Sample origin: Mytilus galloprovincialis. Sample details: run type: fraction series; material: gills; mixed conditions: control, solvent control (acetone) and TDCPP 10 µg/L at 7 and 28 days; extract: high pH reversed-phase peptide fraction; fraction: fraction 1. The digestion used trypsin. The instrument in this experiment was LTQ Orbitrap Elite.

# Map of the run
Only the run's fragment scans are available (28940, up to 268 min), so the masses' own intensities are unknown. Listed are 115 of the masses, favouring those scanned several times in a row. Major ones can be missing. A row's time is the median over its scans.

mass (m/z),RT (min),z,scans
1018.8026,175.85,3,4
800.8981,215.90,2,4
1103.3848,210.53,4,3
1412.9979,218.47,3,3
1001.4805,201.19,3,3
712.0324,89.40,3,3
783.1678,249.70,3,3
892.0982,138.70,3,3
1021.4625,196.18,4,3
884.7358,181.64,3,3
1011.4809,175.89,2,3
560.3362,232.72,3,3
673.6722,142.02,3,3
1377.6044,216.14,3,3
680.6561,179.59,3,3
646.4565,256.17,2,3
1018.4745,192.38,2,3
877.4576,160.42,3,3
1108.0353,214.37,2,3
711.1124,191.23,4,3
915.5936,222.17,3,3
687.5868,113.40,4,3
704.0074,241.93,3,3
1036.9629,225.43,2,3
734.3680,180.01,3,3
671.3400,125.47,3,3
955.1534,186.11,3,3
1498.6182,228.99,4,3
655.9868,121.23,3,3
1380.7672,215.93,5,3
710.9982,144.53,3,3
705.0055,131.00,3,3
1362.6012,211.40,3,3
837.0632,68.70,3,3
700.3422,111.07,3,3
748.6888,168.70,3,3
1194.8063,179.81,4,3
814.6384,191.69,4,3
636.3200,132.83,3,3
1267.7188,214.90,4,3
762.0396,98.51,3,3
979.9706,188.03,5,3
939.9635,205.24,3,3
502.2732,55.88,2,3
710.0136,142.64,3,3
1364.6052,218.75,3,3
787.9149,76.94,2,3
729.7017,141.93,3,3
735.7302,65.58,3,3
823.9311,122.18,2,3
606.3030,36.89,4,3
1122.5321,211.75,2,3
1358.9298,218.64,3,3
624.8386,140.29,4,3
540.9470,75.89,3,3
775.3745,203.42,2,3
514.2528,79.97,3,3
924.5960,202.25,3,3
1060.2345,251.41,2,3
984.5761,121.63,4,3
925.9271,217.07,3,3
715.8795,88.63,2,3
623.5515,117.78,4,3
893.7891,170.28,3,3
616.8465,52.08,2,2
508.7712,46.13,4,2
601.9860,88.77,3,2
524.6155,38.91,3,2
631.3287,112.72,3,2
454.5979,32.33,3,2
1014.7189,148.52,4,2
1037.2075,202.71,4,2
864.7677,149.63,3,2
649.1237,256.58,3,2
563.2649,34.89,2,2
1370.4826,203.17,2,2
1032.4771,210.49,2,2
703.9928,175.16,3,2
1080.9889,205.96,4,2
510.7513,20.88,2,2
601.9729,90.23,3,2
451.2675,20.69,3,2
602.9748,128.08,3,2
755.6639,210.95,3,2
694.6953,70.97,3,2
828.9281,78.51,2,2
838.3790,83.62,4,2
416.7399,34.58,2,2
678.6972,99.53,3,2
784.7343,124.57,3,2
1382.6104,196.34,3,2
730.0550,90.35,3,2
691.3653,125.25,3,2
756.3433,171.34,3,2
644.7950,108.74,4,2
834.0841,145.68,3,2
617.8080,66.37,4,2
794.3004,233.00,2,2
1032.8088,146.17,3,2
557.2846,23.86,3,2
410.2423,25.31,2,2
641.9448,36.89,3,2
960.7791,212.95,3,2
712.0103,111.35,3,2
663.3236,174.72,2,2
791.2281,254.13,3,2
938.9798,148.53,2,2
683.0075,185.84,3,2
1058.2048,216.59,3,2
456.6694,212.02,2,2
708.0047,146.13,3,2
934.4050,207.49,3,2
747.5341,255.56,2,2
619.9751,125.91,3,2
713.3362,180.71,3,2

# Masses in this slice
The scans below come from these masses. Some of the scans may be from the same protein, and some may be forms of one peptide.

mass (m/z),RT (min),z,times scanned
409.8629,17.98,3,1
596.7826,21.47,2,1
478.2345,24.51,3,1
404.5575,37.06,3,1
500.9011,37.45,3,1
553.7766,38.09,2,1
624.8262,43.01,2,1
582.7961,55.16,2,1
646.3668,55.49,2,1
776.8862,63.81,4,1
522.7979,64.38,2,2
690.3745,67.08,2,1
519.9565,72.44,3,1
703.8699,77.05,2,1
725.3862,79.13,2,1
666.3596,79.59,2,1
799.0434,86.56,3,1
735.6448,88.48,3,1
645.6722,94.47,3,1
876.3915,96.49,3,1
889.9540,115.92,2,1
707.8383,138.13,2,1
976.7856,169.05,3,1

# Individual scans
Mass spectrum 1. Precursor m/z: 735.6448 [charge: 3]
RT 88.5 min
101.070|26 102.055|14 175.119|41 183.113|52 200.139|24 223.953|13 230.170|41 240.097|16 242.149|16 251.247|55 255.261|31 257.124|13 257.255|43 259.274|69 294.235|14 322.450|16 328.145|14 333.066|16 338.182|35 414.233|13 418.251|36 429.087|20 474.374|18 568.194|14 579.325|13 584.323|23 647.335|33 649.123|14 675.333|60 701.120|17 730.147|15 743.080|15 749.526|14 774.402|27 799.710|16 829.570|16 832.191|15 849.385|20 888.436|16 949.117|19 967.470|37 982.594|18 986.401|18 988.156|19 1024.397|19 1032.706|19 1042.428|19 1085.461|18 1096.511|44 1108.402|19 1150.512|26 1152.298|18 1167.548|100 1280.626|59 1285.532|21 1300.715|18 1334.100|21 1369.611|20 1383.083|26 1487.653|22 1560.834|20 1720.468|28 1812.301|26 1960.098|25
Interpretation: [+229.1629]-TSPC[+57.0215]VNC[+57.0215]N[+0.9840]GGTC[+57.0215]VDDYR, 70%
Source protein: Uncharacterized protein (MGAL_10B087800, A0A8B6HRU8), if the peptide is right
Peak labels: y1 175.119 | intact tag 230.170 | y2 338.182 | b2 418.251 | a4 647.335 | b4 675.333 | b5 774.402 | b6 888.436 | y9 1042.428

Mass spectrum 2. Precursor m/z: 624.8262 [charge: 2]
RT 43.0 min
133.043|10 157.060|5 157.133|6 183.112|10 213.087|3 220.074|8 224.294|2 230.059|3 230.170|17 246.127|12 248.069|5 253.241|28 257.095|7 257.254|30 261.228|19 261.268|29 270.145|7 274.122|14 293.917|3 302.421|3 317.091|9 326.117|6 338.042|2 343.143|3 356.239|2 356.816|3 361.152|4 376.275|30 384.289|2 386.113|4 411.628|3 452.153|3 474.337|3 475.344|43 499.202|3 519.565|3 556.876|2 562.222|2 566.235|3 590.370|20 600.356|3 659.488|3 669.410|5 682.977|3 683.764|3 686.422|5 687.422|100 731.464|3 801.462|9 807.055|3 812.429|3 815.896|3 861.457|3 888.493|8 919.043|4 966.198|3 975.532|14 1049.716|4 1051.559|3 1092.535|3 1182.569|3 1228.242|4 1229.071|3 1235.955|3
Interpretation: IC[+57.0215]SSNPDVK[+229.1629], 99%
Source protein: Tubulin polymerization-promoting protein family member 3 (MGAL_10B070910, A0A8B6EIH5)
Peak labels: imm C(cam) 133.043 | int. PD 213.087 | int. C[+57.0215]S-CO 220.074 | int. C[+57.0215]S-H2O 230.059 | intact tag 230.170 | a2 246.127 | int. C[+57.0215]S 248.069 | b2 274.122 | b3-H2O 343.143 | b3 361.152 | y1 376.275 | y2 475.344 | b5 562.222 | y3 590.370 | y4-H2O 669.410 | y4 687.422 | y5 801.462 | y6 888.493 | y7 975.532

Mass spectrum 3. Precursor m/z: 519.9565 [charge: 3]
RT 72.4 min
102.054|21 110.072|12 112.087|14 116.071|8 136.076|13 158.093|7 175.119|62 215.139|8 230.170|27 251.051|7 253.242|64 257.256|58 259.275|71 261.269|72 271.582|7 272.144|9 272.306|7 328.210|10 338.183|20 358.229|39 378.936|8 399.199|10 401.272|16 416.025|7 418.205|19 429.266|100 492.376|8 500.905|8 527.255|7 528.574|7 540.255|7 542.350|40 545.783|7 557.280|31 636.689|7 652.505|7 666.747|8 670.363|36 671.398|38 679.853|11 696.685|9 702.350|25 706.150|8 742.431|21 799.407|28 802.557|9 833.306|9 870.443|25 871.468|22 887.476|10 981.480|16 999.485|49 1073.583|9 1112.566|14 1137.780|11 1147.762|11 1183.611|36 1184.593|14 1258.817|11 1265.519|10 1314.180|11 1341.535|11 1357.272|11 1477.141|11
Interpretation: [+229.1629]-QAIEAEIRNER, 99%
Source protein: Transitional endoplasmic reticulum ATPase (MGAL_10B073396, A0A8B6DJV9)
Peak labels: imm E 102.054 | imm R-NH3 112.087 | y1-NH3 158.093 | y1 175.119 | intact tag 230.170 | b1 358.229 | a2 401.272 | y3 418.205 | b2 429.266 | b3 542.350 | y4-NH3 557.280 | y5-NH3 670.363 | b4 671.398 | b5 742.431 | y6-NH3 799.407 | y7-NH3 870.443 | b6 871.468 | y7 887.476 | y8-NH3 999.485 | y9-NH3 1112.566 | y10-NH3 1183.611

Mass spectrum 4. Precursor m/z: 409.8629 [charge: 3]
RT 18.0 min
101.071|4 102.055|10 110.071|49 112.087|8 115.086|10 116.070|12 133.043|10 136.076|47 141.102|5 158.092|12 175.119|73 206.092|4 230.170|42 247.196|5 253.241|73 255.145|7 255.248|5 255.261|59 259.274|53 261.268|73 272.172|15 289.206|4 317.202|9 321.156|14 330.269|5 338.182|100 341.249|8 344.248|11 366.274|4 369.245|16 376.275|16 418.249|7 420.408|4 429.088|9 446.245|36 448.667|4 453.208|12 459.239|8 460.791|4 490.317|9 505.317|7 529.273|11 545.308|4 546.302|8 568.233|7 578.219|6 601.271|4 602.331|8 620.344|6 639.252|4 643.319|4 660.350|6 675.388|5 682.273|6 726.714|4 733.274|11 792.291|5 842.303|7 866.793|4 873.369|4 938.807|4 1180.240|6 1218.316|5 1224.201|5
Interpretation: [+229.1629]-RC[+57.0215]NDDYR, 99%
Source protein: Uncharacterized protein (MGAL_10B015990, A0A8B6BZF5)
Peak labels: imm R-NH3 112.087 | imm C(cam) 133.043 | imm Y 136.076 | y1-NH3 158.092 | y1 175.119 | intact tag 230.170 | y2-NH3 321.156 | y2 338.182 | y3 453.208 | b2-NH3 529.273 | b2 546.302 | y4 568.233 | b3-NH3 643.319 | b3 660.350 | y5 682.273 | y6 842.303 | b5-NH3 873.369

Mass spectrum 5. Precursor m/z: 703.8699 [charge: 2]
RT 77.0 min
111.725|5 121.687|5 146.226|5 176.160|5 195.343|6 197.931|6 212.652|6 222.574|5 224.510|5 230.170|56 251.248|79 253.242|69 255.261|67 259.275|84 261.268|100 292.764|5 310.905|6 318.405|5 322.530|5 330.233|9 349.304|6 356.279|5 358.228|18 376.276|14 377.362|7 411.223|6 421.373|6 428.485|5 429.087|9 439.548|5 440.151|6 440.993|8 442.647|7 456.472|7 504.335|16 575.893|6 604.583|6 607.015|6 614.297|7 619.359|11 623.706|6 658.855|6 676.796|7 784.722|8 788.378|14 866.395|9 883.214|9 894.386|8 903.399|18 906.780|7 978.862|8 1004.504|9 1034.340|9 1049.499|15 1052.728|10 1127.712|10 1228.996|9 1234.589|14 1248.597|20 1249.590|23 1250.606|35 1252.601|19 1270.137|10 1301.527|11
Interpretation: [+229.1629]-QWEDDQK[+229.1629], 85%
Source protein: Cilia- and flagella-associated protein 97 (MGAL_10B037556, A0A8B6G465)
Peak labels: intact tag 230.170 | a1 330.233 | b1 358.228 | y1 376.276 | y2 504.335 | y3 619.359 | b4 788.378 | b5 903.399 | y6 1049.499

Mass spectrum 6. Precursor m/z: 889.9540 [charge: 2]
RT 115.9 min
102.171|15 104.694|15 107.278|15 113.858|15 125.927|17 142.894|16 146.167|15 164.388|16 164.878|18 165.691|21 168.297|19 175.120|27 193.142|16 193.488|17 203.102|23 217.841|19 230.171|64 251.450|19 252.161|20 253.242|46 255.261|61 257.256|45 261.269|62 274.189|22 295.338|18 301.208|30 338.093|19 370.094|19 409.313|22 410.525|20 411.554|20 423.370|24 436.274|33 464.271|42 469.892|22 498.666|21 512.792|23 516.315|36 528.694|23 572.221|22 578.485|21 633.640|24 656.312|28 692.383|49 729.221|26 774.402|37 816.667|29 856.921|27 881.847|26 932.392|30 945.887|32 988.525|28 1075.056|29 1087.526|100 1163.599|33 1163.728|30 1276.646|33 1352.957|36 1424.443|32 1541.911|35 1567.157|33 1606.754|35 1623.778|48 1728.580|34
Interpretation: [+229.1629]-AYVEPTDEELEVR, 99%
Source protein: AP-3 complex subunit delta (MGAL_10B013723, A0A8B6GT04)
Peak labels: y1 175.120 | intact tag 230.171 | y2 274.189 | b1 301.208 | a2 436.274 | b2 464.271 | y4 516.315 | int. PTDEE 572.221 | b4 692.383 | y6 774.402 | y9 1087.526

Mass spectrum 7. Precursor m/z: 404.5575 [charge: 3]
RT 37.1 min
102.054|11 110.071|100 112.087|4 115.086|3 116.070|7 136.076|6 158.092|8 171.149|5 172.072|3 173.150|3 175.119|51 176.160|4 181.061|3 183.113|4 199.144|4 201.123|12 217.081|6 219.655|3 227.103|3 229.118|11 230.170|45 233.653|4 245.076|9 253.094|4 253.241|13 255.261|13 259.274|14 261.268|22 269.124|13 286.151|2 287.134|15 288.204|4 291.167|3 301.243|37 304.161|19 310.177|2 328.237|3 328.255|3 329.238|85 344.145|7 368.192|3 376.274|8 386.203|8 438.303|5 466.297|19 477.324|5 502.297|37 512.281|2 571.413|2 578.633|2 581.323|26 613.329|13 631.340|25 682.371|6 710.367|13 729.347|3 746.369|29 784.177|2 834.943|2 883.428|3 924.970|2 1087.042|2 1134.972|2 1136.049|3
Interpretation: [+229.1629]-VHDEVVER, 99%
Source protein: aldehyde dehydrogenase (NAD(+)) (MGAL_10B008825, A0A8B6G8I1)
Peak labels: imm E 102.054 | imm H 110.071 | imm R-NH3 112.087 | y1-NH3 158.092 | int. VV-CO 171.149 | y1 175.119 | int. VV 199.144 | int. EV-CO 201.123 | int. DE-CO 217.081 | int. EV 229.118 | intact tag 230.170 | b2 2+ 233.653 | int. DE 245.076 | int. HD 253.094 | y2-H2O 286.151 | y2-NH3 287.134 | b3 2+ 291.167 | a1 301.243 | y2 304.161 | b1 329.238 | int. DEV 344.145 | y3-NH3 386.203 | a2 438.303 | b2 466.297 | y4 502.297 | b3 581.323 | y5-H2O 613.329 | y5 631.340 | a4 682.371 | b4 710.367 | y6-NH3 729.347 | y6 746.369 | y7 883.428

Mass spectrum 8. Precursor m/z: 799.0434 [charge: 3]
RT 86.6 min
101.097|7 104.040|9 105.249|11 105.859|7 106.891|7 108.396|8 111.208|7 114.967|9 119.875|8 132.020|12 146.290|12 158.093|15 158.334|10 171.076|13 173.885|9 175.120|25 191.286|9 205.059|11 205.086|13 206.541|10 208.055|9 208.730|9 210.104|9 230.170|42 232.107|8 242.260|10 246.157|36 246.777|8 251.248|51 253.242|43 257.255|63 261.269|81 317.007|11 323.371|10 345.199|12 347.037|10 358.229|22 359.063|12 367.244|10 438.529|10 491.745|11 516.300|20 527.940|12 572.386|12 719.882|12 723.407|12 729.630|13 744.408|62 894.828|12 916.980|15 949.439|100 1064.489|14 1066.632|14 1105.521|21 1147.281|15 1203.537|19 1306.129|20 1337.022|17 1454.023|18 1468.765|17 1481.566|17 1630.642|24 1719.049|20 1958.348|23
Interpretation: [+229.1629]-QASLDMNDADRPYGEQEAR, 90%
Source protein: UBC core domain-containing protein (MGAL_10B035011, A0A8B6FGE9)
Peak labels: y1-NH3 158.093 | y1 175.120 | intact tag 230.170 | y2 246.157 | b1 358.229 | b3 516.300 | b5 744.408 | y8 949.439 | y9 1105.521 | y10-NH3 1203.537

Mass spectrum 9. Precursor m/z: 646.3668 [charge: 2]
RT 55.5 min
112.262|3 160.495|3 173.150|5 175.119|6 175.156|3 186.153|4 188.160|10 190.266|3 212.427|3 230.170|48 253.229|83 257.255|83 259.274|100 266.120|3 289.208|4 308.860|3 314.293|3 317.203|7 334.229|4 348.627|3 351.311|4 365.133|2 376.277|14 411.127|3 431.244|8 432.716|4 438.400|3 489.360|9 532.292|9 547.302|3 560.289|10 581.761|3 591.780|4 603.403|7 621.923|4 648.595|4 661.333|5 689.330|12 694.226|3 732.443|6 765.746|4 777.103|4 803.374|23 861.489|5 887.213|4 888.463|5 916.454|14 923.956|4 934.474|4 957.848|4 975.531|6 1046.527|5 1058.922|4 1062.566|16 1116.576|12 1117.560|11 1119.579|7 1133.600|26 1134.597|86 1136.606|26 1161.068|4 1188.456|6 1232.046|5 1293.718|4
Interpretation: [+229.1629]-SNEENLK[+229.1629], 99%
Source protein: General vesicular transport factor p115 (MGAL_10B080518, A0A8B6BYG9)
Peak labels: intact tag 230.170 | a1 289.208 | b1 317.203 | y1 376.277 | b2 431.244 | y2 489.360 | a3 532.292 | b3 560.289 | y3 603.403 | a4 661.333 | b4 689.330 | y4 732.443 | b5 803.374 | y5 861.489 | a6 888.463 | b6 916.454 | y6 975.531

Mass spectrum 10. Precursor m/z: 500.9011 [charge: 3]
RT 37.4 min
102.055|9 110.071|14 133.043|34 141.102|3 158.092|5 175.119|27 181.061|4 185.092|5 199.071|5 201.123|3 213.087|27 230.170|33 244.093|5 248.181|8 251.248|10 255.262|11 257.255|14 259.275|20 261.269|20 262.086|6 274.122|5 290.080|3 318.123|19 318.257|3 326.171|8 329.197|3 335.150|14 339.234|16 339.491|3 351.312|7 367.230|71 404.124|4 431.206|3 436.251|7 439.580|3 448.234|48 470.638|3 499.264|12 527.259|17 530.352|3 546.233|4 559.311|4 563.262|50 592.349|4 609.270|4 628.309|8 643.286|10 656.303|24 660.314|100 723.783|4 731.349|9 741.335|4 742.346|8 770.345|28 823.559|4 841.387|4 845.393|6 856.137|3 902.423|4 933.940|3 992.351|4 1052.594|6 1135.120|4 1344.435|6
Interpretation: [+229.1629]-HC[+57.0215]ENAPDIC[+57.0215]R, 99%
Source protein: Uncharacterized protein (MGAL_10B087800, A0A8B6HRU8)
Peak labels: imm E 102.055 | imm H 110.071 | imm C(cam) 133.043 | y1-NH3 158.092 | y1 175.119 | int. PD-CO 185.092 | int. PD 213.087 | intact tag 230.170 | int. EN 244.093 | int. C[+57.0215]E-CO 262.086 | int. IC[+57.0215] 274.122 | int. C[+57.0215]E 290.080 | y2-NH3 318.123 | int. PDI 326.171 | y2 335.150 | a1 339.234 | b1 367.230 | int. C[+57.0215]EN 404.124 | y3-NH3 431.206 | y3 448.234 | a2 499.264 | b2 527.259 | y4-NH3 546.233 | y4 563.262 | a3 628.309 | y5-NH3 643.286 | b3 656.303 | y5 660.314 | y6 731.349 | a4 742.346 | b4 770.345 | b5 841.387 | y7 845.393

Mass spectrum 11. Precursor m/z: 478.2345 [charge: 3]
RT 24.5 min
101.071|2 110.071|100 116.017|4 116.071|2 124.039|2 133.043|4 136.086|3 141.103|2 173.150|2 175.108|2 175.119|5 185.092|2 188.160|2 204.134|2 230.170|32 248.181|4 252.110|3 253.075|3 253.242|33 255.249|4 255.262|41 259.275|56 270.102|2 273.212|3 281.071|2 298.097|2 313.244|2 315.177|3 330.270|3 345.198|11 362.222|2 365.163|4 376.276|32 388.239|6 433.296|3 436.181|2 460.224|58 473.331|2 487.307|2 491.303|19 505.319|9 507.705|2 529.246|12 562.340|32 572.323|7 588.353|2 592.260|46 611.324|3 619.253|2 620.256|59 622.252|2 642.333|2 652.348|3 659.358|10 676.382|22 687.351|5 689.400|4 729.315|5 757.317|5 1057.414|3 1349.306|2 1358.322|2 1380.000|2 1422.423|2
Interpretation: [+229.1629]-DDC[+57.0215]HNADK[+229.1629], 99%
Source protein: Uncharacterized protein (MGAL_10B061575, A0A8B6EA84)
Peak labels: imm H 110.071 | imm C(cam) 133.043 | intact tag 230.170 | int. HN 252.110 | int. C[+57.0215]H-CO 270.102 | int. C[+57.0215]H 298.097 | b1 345.198 | y1 376.276 | b5 2+ 436.181 | b2 460.224 | y2 491.303 | y3 562.340 | a3 592.260 | b3 620.256 | y4-NH3 659.358 | y4 676.382 | a4 729.315 | b4 757.317 | b7 1057.414

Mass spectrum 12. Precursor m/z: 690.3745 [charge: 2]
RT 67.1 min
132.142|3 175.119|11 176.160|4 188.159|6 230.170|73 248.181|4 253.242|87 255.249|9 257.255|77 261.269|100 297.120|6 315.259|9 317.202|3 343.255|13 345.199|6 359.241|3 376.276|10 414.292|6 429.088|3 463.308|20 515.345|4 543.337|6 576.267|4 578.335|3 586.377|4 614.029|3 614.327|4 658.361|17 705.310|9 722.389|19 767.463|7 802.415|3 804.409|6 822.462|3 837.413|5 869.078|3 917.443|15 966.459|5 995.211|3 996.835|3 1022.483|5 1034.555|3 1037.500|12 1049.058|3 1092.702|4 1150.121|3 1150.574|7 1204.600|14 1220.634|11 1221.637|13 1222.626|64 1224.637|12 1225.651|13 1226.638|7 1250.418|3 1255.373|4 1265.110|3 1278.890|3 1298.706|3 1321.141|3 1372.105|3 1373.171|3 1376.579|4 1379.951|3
Interpretation: [+229.1629]-LAEDGSDSK[+229.1629], 99%
Source protein: Hypoxia up-regulated protein 1 (MGAL_10B092176A, A0A8B6D4X4)
Peak labels: intact tag 230.170 | a1 315.259 | b1 343.255 | y1 376.276 | b2 414.292 | y2 463.308 | a3 515.345 | b3 543.337 | y3 578.335 | b4 658.361 | y5 722.389 | b6 802.415 | y6 837.413 | b7 917.443 | y7 966.459 | y8 1037.500

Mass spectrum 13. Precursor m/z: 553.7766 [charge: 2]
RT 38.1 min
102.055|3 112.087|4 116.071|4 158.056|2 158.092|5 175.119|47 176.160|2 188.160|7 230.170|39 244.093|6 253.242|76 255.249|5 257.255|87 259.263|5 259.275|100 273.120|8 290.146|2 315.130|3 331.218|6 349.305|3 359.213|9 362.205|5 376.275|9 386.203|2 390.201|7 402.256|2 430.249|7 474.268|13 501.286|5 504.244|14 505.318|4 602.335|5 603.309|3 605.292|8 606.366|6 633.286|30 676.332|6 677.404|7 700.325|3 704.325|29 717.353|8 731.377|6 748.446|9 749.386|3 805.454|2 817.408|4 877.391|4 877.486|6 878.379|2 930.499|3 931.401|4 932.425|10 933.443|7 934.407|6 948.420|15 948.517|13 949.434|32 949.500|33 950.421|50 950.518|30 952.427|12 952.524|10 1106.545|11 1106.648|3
Interpretation: [+229.1629]-C[+57.0215]NEALDR, 99%
Source protein: Tubulin polymerization-promoting protein family member 3 (MGAL_10B070910, A0A8B6EIH5)
Peak labels: imm E 102.055 | imm R-NH3 112.087 | y1-NH3 158.092 | y1 175.119 | intact tag 230.170 | y2-NH3 273.120 | y2 290.146 | int. NEA 315.130 | a1 362.205 | y3-NH3 386.203 | b1 390.201 | y4 474.268 | b2 504.244 | y5 603.309 | a3 605.292 | b3 633.286 | a4 676.332 | y6-NH3 700.325 | b4 704.325 | y6 717.353 | b5 817.408 | p 1106.545

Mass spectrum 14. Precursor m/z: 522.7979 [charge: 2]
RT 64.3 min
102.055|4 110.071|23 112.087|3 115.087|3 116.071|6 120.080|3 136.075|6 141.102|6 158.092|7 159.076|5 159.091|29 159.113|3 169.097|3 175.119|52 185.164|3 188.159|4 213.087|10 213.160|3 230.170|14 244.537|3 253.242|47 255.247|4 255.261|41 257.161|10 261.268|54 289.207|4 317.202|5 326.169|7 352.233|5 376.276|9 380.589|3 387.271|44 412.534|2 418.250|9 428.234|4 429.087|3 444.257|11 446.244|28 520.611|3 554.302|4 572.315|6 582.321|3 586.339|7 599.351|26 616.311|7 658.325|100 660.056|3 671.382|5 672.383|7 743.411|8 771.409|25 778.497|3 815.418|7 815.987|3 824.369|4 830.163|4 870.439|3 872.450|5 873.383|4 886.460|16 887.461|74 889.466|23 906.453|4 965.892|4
Interpretation: [+229.1629]-SEPDLVR, 85%
Source protein: FERM domain-containing protein (MGAL_10B020586, A0A8B6CA82)
Peak labels: imm E 102.055 | imm R-NH3 112.087 | y1-NH3 158.092 | y1 175.119 | intact tag 230.170 | y2-NH3 257.161 | a1 289.207 | b1 317.202 | int. PDL 326.169 | y3 387.271 | a2 418.250 | b2-H2O 428.234 | b2 446.244 | y5-NH3 582.321 | y5 599.351 | b4 658.325 | a5 743.411 | b5 771.409

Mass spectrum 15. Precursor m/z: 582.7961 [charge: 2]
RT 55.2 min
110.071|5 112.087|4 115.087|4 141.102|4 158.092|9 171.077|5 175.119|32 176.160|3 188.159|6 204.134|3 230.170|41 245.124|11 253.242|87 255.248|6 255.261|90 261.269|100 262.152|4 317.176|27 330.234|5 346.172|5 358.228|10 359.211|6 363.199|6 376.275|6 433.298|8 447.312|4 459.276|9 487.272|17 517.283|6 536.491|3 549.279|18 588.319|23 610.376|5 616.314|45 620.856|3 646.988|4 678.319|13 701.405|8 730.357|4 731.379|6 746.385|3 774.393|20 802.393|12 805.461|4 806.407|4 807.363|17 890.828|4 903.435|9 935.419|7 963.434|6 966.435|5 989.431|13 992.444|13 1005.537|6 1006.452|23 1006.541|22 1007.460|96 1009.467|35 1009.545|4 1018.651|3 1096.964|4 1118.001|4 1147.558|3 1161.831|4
Interpretation: [+229.1629]-QEEWTSR, 99%
Source protein: Adenylate kinase (MGAL_10B025828, A0A8B6CT20)
Peak labels: imm R-NH3 112.087 | y1-NH3 158.092 | y1 175.119 | intact tag 230.170 | y2-NH3 245.124 | y2 262.152 | a1 330.234 | y3-NH3 346.172 | b1 358.228 | y3 363.199 | a2 459.276 | b2 487.272 | y4 549.279 | a3 588.319 | b3 616.314 | y5 678.319 | a4 774.393 | b4 802.393 | y6 807.363 | b5 903.435

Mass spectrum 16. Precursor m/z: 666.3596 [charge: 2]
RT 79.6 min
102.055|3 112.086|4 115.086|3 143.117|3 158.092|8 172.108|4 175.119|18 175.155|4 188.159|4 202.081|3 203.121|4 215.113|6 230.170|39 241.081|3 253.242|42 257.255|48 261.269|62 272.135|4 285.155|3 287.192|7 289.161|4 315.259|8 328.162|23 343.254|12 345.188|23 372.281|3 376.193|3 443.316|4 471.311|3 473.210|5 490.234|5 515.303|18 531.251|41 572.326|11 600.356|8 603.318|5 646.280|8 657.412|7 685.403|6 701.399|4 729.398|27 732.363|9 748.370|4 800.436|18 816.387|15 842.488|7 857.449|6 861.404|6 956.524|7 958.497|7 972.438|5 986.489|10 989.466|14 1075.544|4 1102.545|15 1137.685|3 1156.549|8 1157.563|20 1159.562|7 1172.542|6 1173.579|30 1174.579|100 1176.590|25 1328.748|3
Interpretation: [+229.1629]-LQEELNSGGR, 99%
Source protein: Upstream activation factor subunit UAF30 (MGAL_10B078245, A0A8B6DH22)
Peak labels: imm E 102.055 | imm R-NH3 112.086 | y1-NH3 158.092 | y1 175.119 | int. SGG 202.081 | y2-NH3 215.113 | intact tag 230.170 | y3-NH3 272.135 | y3 289.161 | a1 315.259 | b1 343.254 | y4 376.193 | a2 443.316 | b2 471.311 | y5-NH3 473.210 | y5 490.234 | b3 600.356 | y6 603.318 | a4 701.399 | b4 729.398 | y7 732.363 | b5 842.488 | y8 861.404 | b6 956.524 | y9-NH3 972.438 | y9 989.466

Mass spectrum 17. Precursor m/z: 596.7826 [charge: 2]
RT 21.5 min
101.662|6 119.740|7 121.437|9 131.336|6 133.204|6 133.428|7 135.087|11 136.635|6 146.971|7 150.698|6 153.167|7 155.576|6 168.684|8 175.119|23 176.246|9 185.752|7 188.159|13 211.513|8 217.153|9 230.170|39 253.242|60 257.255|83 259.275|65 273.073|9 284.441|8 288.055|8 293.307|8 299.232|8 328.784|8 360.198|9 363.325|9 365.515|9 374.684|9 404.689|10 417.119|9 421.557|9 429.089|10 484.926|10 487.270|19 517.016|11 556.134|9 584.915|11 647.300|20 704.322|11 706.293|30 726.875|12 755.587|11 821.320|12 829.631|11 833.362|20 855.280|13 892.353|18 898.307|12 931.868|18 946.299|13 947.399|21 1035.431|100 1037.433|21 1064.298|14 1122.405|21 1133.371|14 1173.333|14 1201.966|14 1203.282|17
Interpretation: [+229.1629]-AADC[+57.0215]GENAR, 99%
Source protein: Uncharacterized protein (MGAL_10B050336, A0A8B6D441)
Peak labels: y1 175.119 | intact tag 230.170 | y3 360.198 | b3 487.270 | b4 647.300 | b5 704.322 | y6 706.293 | y7 821.320 | b6 833.362 | y8 892.353 | b7 947.399

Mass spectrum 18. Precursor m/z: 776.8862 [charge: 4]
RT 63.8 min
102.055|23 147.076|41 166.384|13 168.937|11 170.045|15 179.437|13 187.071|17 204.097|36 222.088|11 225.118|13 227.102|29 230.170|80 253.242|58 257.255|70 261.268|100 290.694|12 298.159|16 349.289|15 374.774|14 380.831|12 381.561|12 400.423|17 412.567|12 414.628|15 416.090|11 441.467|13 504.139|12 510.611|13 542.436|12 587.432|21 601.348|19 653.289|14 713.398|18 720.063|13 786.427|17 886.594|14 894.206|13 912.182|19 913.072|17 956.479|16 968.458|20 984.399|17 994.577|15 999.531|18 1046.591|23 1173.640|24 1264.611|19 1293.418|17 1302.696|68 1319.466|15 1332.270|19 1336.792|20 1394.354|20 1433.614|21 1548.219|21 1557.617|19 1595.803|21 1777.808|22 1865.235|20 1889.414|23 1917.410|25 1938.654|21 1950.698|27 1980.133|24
Interpretation: none found

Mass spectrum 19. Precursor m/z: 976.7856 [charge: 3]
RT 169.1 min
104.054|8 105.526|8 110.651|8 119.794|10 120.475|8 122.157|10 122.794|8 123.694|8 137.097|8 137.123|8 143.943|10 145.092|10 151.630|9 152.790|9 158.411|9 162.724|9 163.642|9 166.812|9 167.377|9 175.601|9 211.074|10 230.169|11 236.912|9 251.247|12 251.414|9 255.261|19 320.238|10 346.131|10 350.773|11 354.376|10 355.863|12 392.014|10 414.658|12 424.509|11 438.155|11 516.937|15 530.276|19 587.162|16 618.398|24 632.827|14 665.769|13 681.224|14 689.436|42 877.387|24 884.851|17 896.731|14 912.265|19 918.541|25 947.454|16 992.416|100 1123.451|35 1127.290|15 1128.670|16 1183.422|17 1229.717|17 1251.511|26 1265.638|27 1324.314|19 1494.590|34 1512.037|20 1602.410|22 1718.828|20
Interpretation: [+229.1629]-NADMSEDMQQDAVDC[+57.0215]ATQALEK[+229.1629], 90%
Source protein: Dynein light chain (MGAL_10B051004, A0A8B6HJF0)
Peak labels: imm M 104.054 | intact tag 230.169 | b3 530.276 | y3 618.398 | y9 2+ 632.827 | y4 689.436 | b6 877.387 | y6 918.541 | b7 992.416 | b8 1123.451 | b9 1251.511 | b11 1494.590

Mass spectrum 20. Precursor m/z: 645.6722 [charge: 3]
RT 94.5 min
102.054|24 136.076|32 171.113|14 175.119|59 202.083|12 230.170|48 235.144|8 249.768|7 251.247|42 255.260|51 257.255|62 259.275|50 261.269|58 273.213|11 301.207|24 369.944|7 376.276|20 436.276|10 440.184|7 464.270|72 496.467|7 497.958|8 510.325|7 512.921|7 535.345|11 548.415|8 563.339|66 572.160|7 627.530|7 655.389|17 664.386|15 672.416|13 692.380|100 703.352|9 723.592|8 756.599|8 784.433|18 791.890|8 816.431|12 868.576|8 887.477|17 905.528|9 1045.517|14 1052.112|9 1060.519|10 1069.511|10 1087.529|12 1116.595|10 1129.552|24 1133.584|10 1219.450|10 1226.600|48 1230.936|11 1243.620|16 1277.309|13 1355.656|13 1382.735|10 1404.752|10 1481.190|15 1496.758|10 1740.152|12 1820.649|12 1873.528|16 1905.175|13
Against scan 6, this peptide measures about 156.10 Da heavier. The peaks in common include that scan's b1, b2, b4 and y1. Shifted by that mass: that scan's y4 to 672.416 (y5 here), y9 to 1243.620 (y10 here).
Interpretation: [+229.1629]-AYVEPTDEELEVRR, 99%
Source protein: AP-3 complex subunit delta (MGAL_10B013723, A0A8B6GT04)
Peak labels: imm E 102.054 | imm Y 136.076 | y1 175.119 | intact tag 230.170 | a1 273.213 | b1 301.207 | a2 436.276 | b2 464.270 | a3 535.345 | b3 563.339 | y5-NH3 655.389 | a4 664.386 | y5 672.416 | b4 692.380 | y6-NH3 784.433 | y8 1045.517 | y9-NH3 1129.552 | y10-NH3 1226.600 | y10 1243.620

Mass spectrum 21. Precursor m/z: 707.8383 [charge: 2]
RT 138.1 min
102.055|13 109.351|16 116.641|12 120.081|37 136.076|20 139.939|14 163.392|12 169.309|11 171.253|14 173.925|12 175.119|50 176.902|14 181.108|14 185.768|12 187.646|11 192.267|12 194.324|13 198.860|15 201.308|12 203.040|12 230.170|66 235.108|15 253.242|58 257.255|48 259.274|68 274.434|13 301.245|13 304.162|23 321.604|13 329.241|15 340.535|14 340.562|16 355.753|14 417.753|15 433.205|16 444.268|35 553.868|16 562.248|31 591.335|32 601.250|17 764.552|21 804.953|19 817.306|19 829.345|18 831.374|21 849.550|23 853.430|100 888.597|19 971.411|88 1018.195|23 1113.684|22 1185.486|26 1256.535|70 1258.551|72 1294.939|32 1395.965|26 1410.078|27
Interpretation: [+229.1629]-VDFFDEEER, 99%
Source protein: UBC core domain-containing protein (MGAL_10B035011, A0A8B6FGE9)
Peak labels: imm E 102.055 | imm F 120.081 | y1 175.119 | intact tag 230.170 | a1 301.245 | y2 304.162 | b1 329.241 | y3 433.205 | b2 444.268 | y4 562.248 | b3 591.335 | b5 853.430 | y7 971.411

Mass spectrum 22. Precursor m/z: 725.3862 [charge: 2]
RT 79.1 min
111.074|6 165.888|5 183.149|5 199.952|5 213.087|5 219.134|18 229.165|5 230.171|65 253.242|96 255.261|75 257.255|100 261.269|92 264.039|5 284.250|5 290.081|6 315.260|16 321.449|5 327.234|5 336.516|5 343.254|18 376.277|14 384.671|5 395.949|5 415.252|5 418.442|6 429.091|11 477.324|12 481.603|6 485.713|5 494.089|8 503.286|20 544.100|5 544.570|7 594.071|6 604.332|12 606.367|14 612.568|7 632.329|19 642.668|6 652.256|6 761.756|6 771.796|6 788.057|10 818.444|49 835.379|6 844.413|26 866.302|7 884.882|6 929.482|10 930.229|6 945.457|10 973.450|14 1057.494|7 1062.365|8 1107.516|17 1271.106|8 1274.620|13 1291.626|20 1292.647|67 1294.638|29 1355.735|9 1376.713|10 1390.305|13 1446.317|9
Interpretation: [+229.1629]-IC[+57.0215]EPDETK[+229.1629], 99%
Source protein: Uncharacterized protein (MGAL_10B015990, A0A8B6BZF5)
Peak labels: intact tag 230.171 | a1 315.260 | b1 343.254 | y1 376.277 | y2 477.324 | b2 503.286 | a3 604.332 | y3 606.367 | b3 632.329 | y5 818.444 | b5 844.413 | y6-H2O 929.482 | a6 945.457 | b6 973.450 | y7 1107.516

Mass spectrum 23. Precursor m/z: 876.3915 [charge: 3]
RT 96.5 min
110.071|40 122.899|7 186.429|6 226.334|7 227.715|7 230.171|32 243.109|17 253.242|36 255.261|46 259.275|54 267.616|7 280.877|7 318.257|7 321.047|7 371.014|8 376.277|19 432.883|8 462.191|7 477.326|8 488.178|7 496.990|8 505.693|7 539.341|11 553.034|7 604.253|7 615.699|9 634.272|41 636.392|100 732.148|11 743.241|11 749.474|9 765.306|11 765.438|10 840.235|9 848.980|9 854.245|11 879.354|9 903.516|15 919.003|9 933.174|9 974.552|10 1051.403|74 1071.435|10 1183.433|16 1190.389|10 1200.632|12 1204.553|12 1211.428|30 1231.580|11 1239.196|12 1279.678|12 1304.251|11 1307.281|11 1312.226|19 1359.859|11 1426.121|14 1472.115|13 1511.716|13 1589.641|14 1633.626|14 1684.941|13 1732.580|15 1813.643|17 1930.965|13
Interpretation: [+229.1629]-C[+57.0215]EDMNGDC[+57.0215]HGDQETLPYK[+229.1629], 99%
Source protein: Uncharacterized protein (MGAL_10B061575, A0A8B6EA84)
Peak labels: imm H 110.071 | intact tag 230.171 | y1 376.277 | y2 539.341 | b3 634.272 | y3 636.392 | y4 749.474 | b4 765.306 | b5 879.354 | b7 1051.403 | a8 1183.433 | b8 1211.428 | y9 1279.678

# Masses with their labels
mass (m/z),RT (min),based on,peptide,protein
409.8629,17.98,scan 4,[+229.1629]-RC[+57.0215]NDDYR,Uncharacterized protein (A0A8B6BZF5)
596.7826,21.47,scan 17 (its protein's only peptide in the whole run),[+229.1629]-AADC[+57.0215]GENAR,Uncharacterized protein (A0A8B6D441) (rests on one peptide)
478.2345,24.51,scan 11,[+229.1629]-DDC[+57.0215]HNADK[+229.1629],Uncharacterized protein (A0A8B6EA84)
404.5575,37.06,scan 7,[+229.1629]-VHDEVVER,aldehyde dehydrogenase (NAD(+)) (A0A8B6G8I1)
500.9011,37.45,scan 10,[+229.1629]-HC[+57.0215]ENAPDIC[+57.0215]R,Uncharacterized protein (A0A8B6HRU8)
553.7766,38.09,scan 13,[+229.1629]-C[+57.0215]NEALDR,Tubulin polymerization-promoting protein family member 3 (A0A8B6EIH5)
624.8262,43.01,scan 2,IC[+57.0215]SSNPDVK[+229.1629],Tubulin polymerization-promoting protein family member 3 (A0A8B6EIH5)
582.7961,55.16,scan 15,[+229.1629]-QEEWTSR,Adenylate kinase (A0A8B6CT20)
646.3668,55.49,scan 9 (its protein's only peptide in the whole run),[+229.1629]-SNEENLK[+229.1629],General vesicular transport factor p115 (A0A8B6BYG9) (rests on one peptide)
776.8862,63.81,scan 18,unassigned,-
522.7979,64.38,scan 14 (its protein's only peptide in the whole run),[+229.1629]-SEPDLVR,FERM domain-containing protein (A0A8B6CA82) (rests on one peptide)
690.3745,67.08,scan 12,[+229.1629]-LAEDGSDSK[+229.1629],Hypoxia up-regulated protein 1 (A0A8B6D4X4)
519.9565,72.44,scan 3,[+229.1629]-QAIEAEIRNER,Transitional endoplasmic reticulum ATPase (A0A8B6DJV9)
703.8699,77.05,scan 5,[+229.1629]-QWEDDQK[+229.1629],Cilia- and flagella-associated protein 97 (A0A8B6G465)
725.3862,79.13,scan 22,[+229.1629]-IC[+57.0215]EPDETK[+229.1629],Uncharacterized protein (A0A8B6BZF5)
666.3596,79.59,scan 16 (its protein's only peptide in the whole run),[+229.1629]-LQEELNSGGR,Upstream activation factor subunit UAF30 (A0A8B6DH22) (rests on one peptide)
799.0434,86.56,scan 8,[+229.1629]-QASLDMNDADRPYGEQEAR,UBC core domain-containing protein (A0A8B6FGE9)
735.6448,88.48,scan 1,[+229.1629]-TSPC[+57.0215]VNC[+57.0215]N[+0.9840]GGTC[+57.0215]VDDYR (uncertain),"Uncharacterized protein (A0A8B6HRU8), if the peptide is right"
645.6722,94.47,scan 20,[+229.1629]-AYVEPTDEELEVRR,AP-3 complex subunit delta (A0A8B6GT04)
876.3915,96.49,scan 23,[+229.1629]-C[+57.0215]EDMNGDC[+57.0215]HGDQETLPYK[+229.1629],Uncharacterized protein (A0A8B6EA84)
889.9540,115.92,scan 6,[+229.1629]-AYVEPTDEELEVR,AP-3 complex subunit delta (A0A8B6GT04)
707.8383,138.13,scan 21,[+229.1629]-VDFFDEEER,UBC core domain-containing protein (A0A8B6FGE9)
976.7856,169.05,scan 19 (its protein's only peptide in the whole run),[+229.1629]-NADMSEDMQQDAVDC[+57.0215]ATQALEK[+229.1629],Dynein light chain (A0A8B6HJF0) (rests on one peptide)

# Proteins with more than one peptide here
- Scans 2 and 13: 2 peptides of Tubulin polymerization-promoting protein family member 3 (MGAL_10B070910, A0A8B6EIH5). These scans cover residues 78-84 and 110-118 of its 179 residues.
- Scans 4 and 22: 2 peptides of Uncharacterized protein (MGAL_10B015990, A0A8B6BZF5). These scans cover residues 87-94 and 178-184 of its 441 residues.
- Scans 6 and 20: 2 peptides of AP-3 complex subunit delta (MGAL_10B013723, A0A8B6GT04). These scans cover residues 665-678 of its 1240 residues.
- Scans 8 and 21: 2 peptides of UBC core domain-containing protein (MGAL_10B035011, A0A8B6FGE9). These scans cover residues 27-35 and 327-345 of its 359 residues.
- Scans 11 and 23: 2 peptides of Uncharacterized protein (MGAL_10B061575, A0A8B6EA84). These scans cover residues 20-27 and 269-286 of its 314 residues.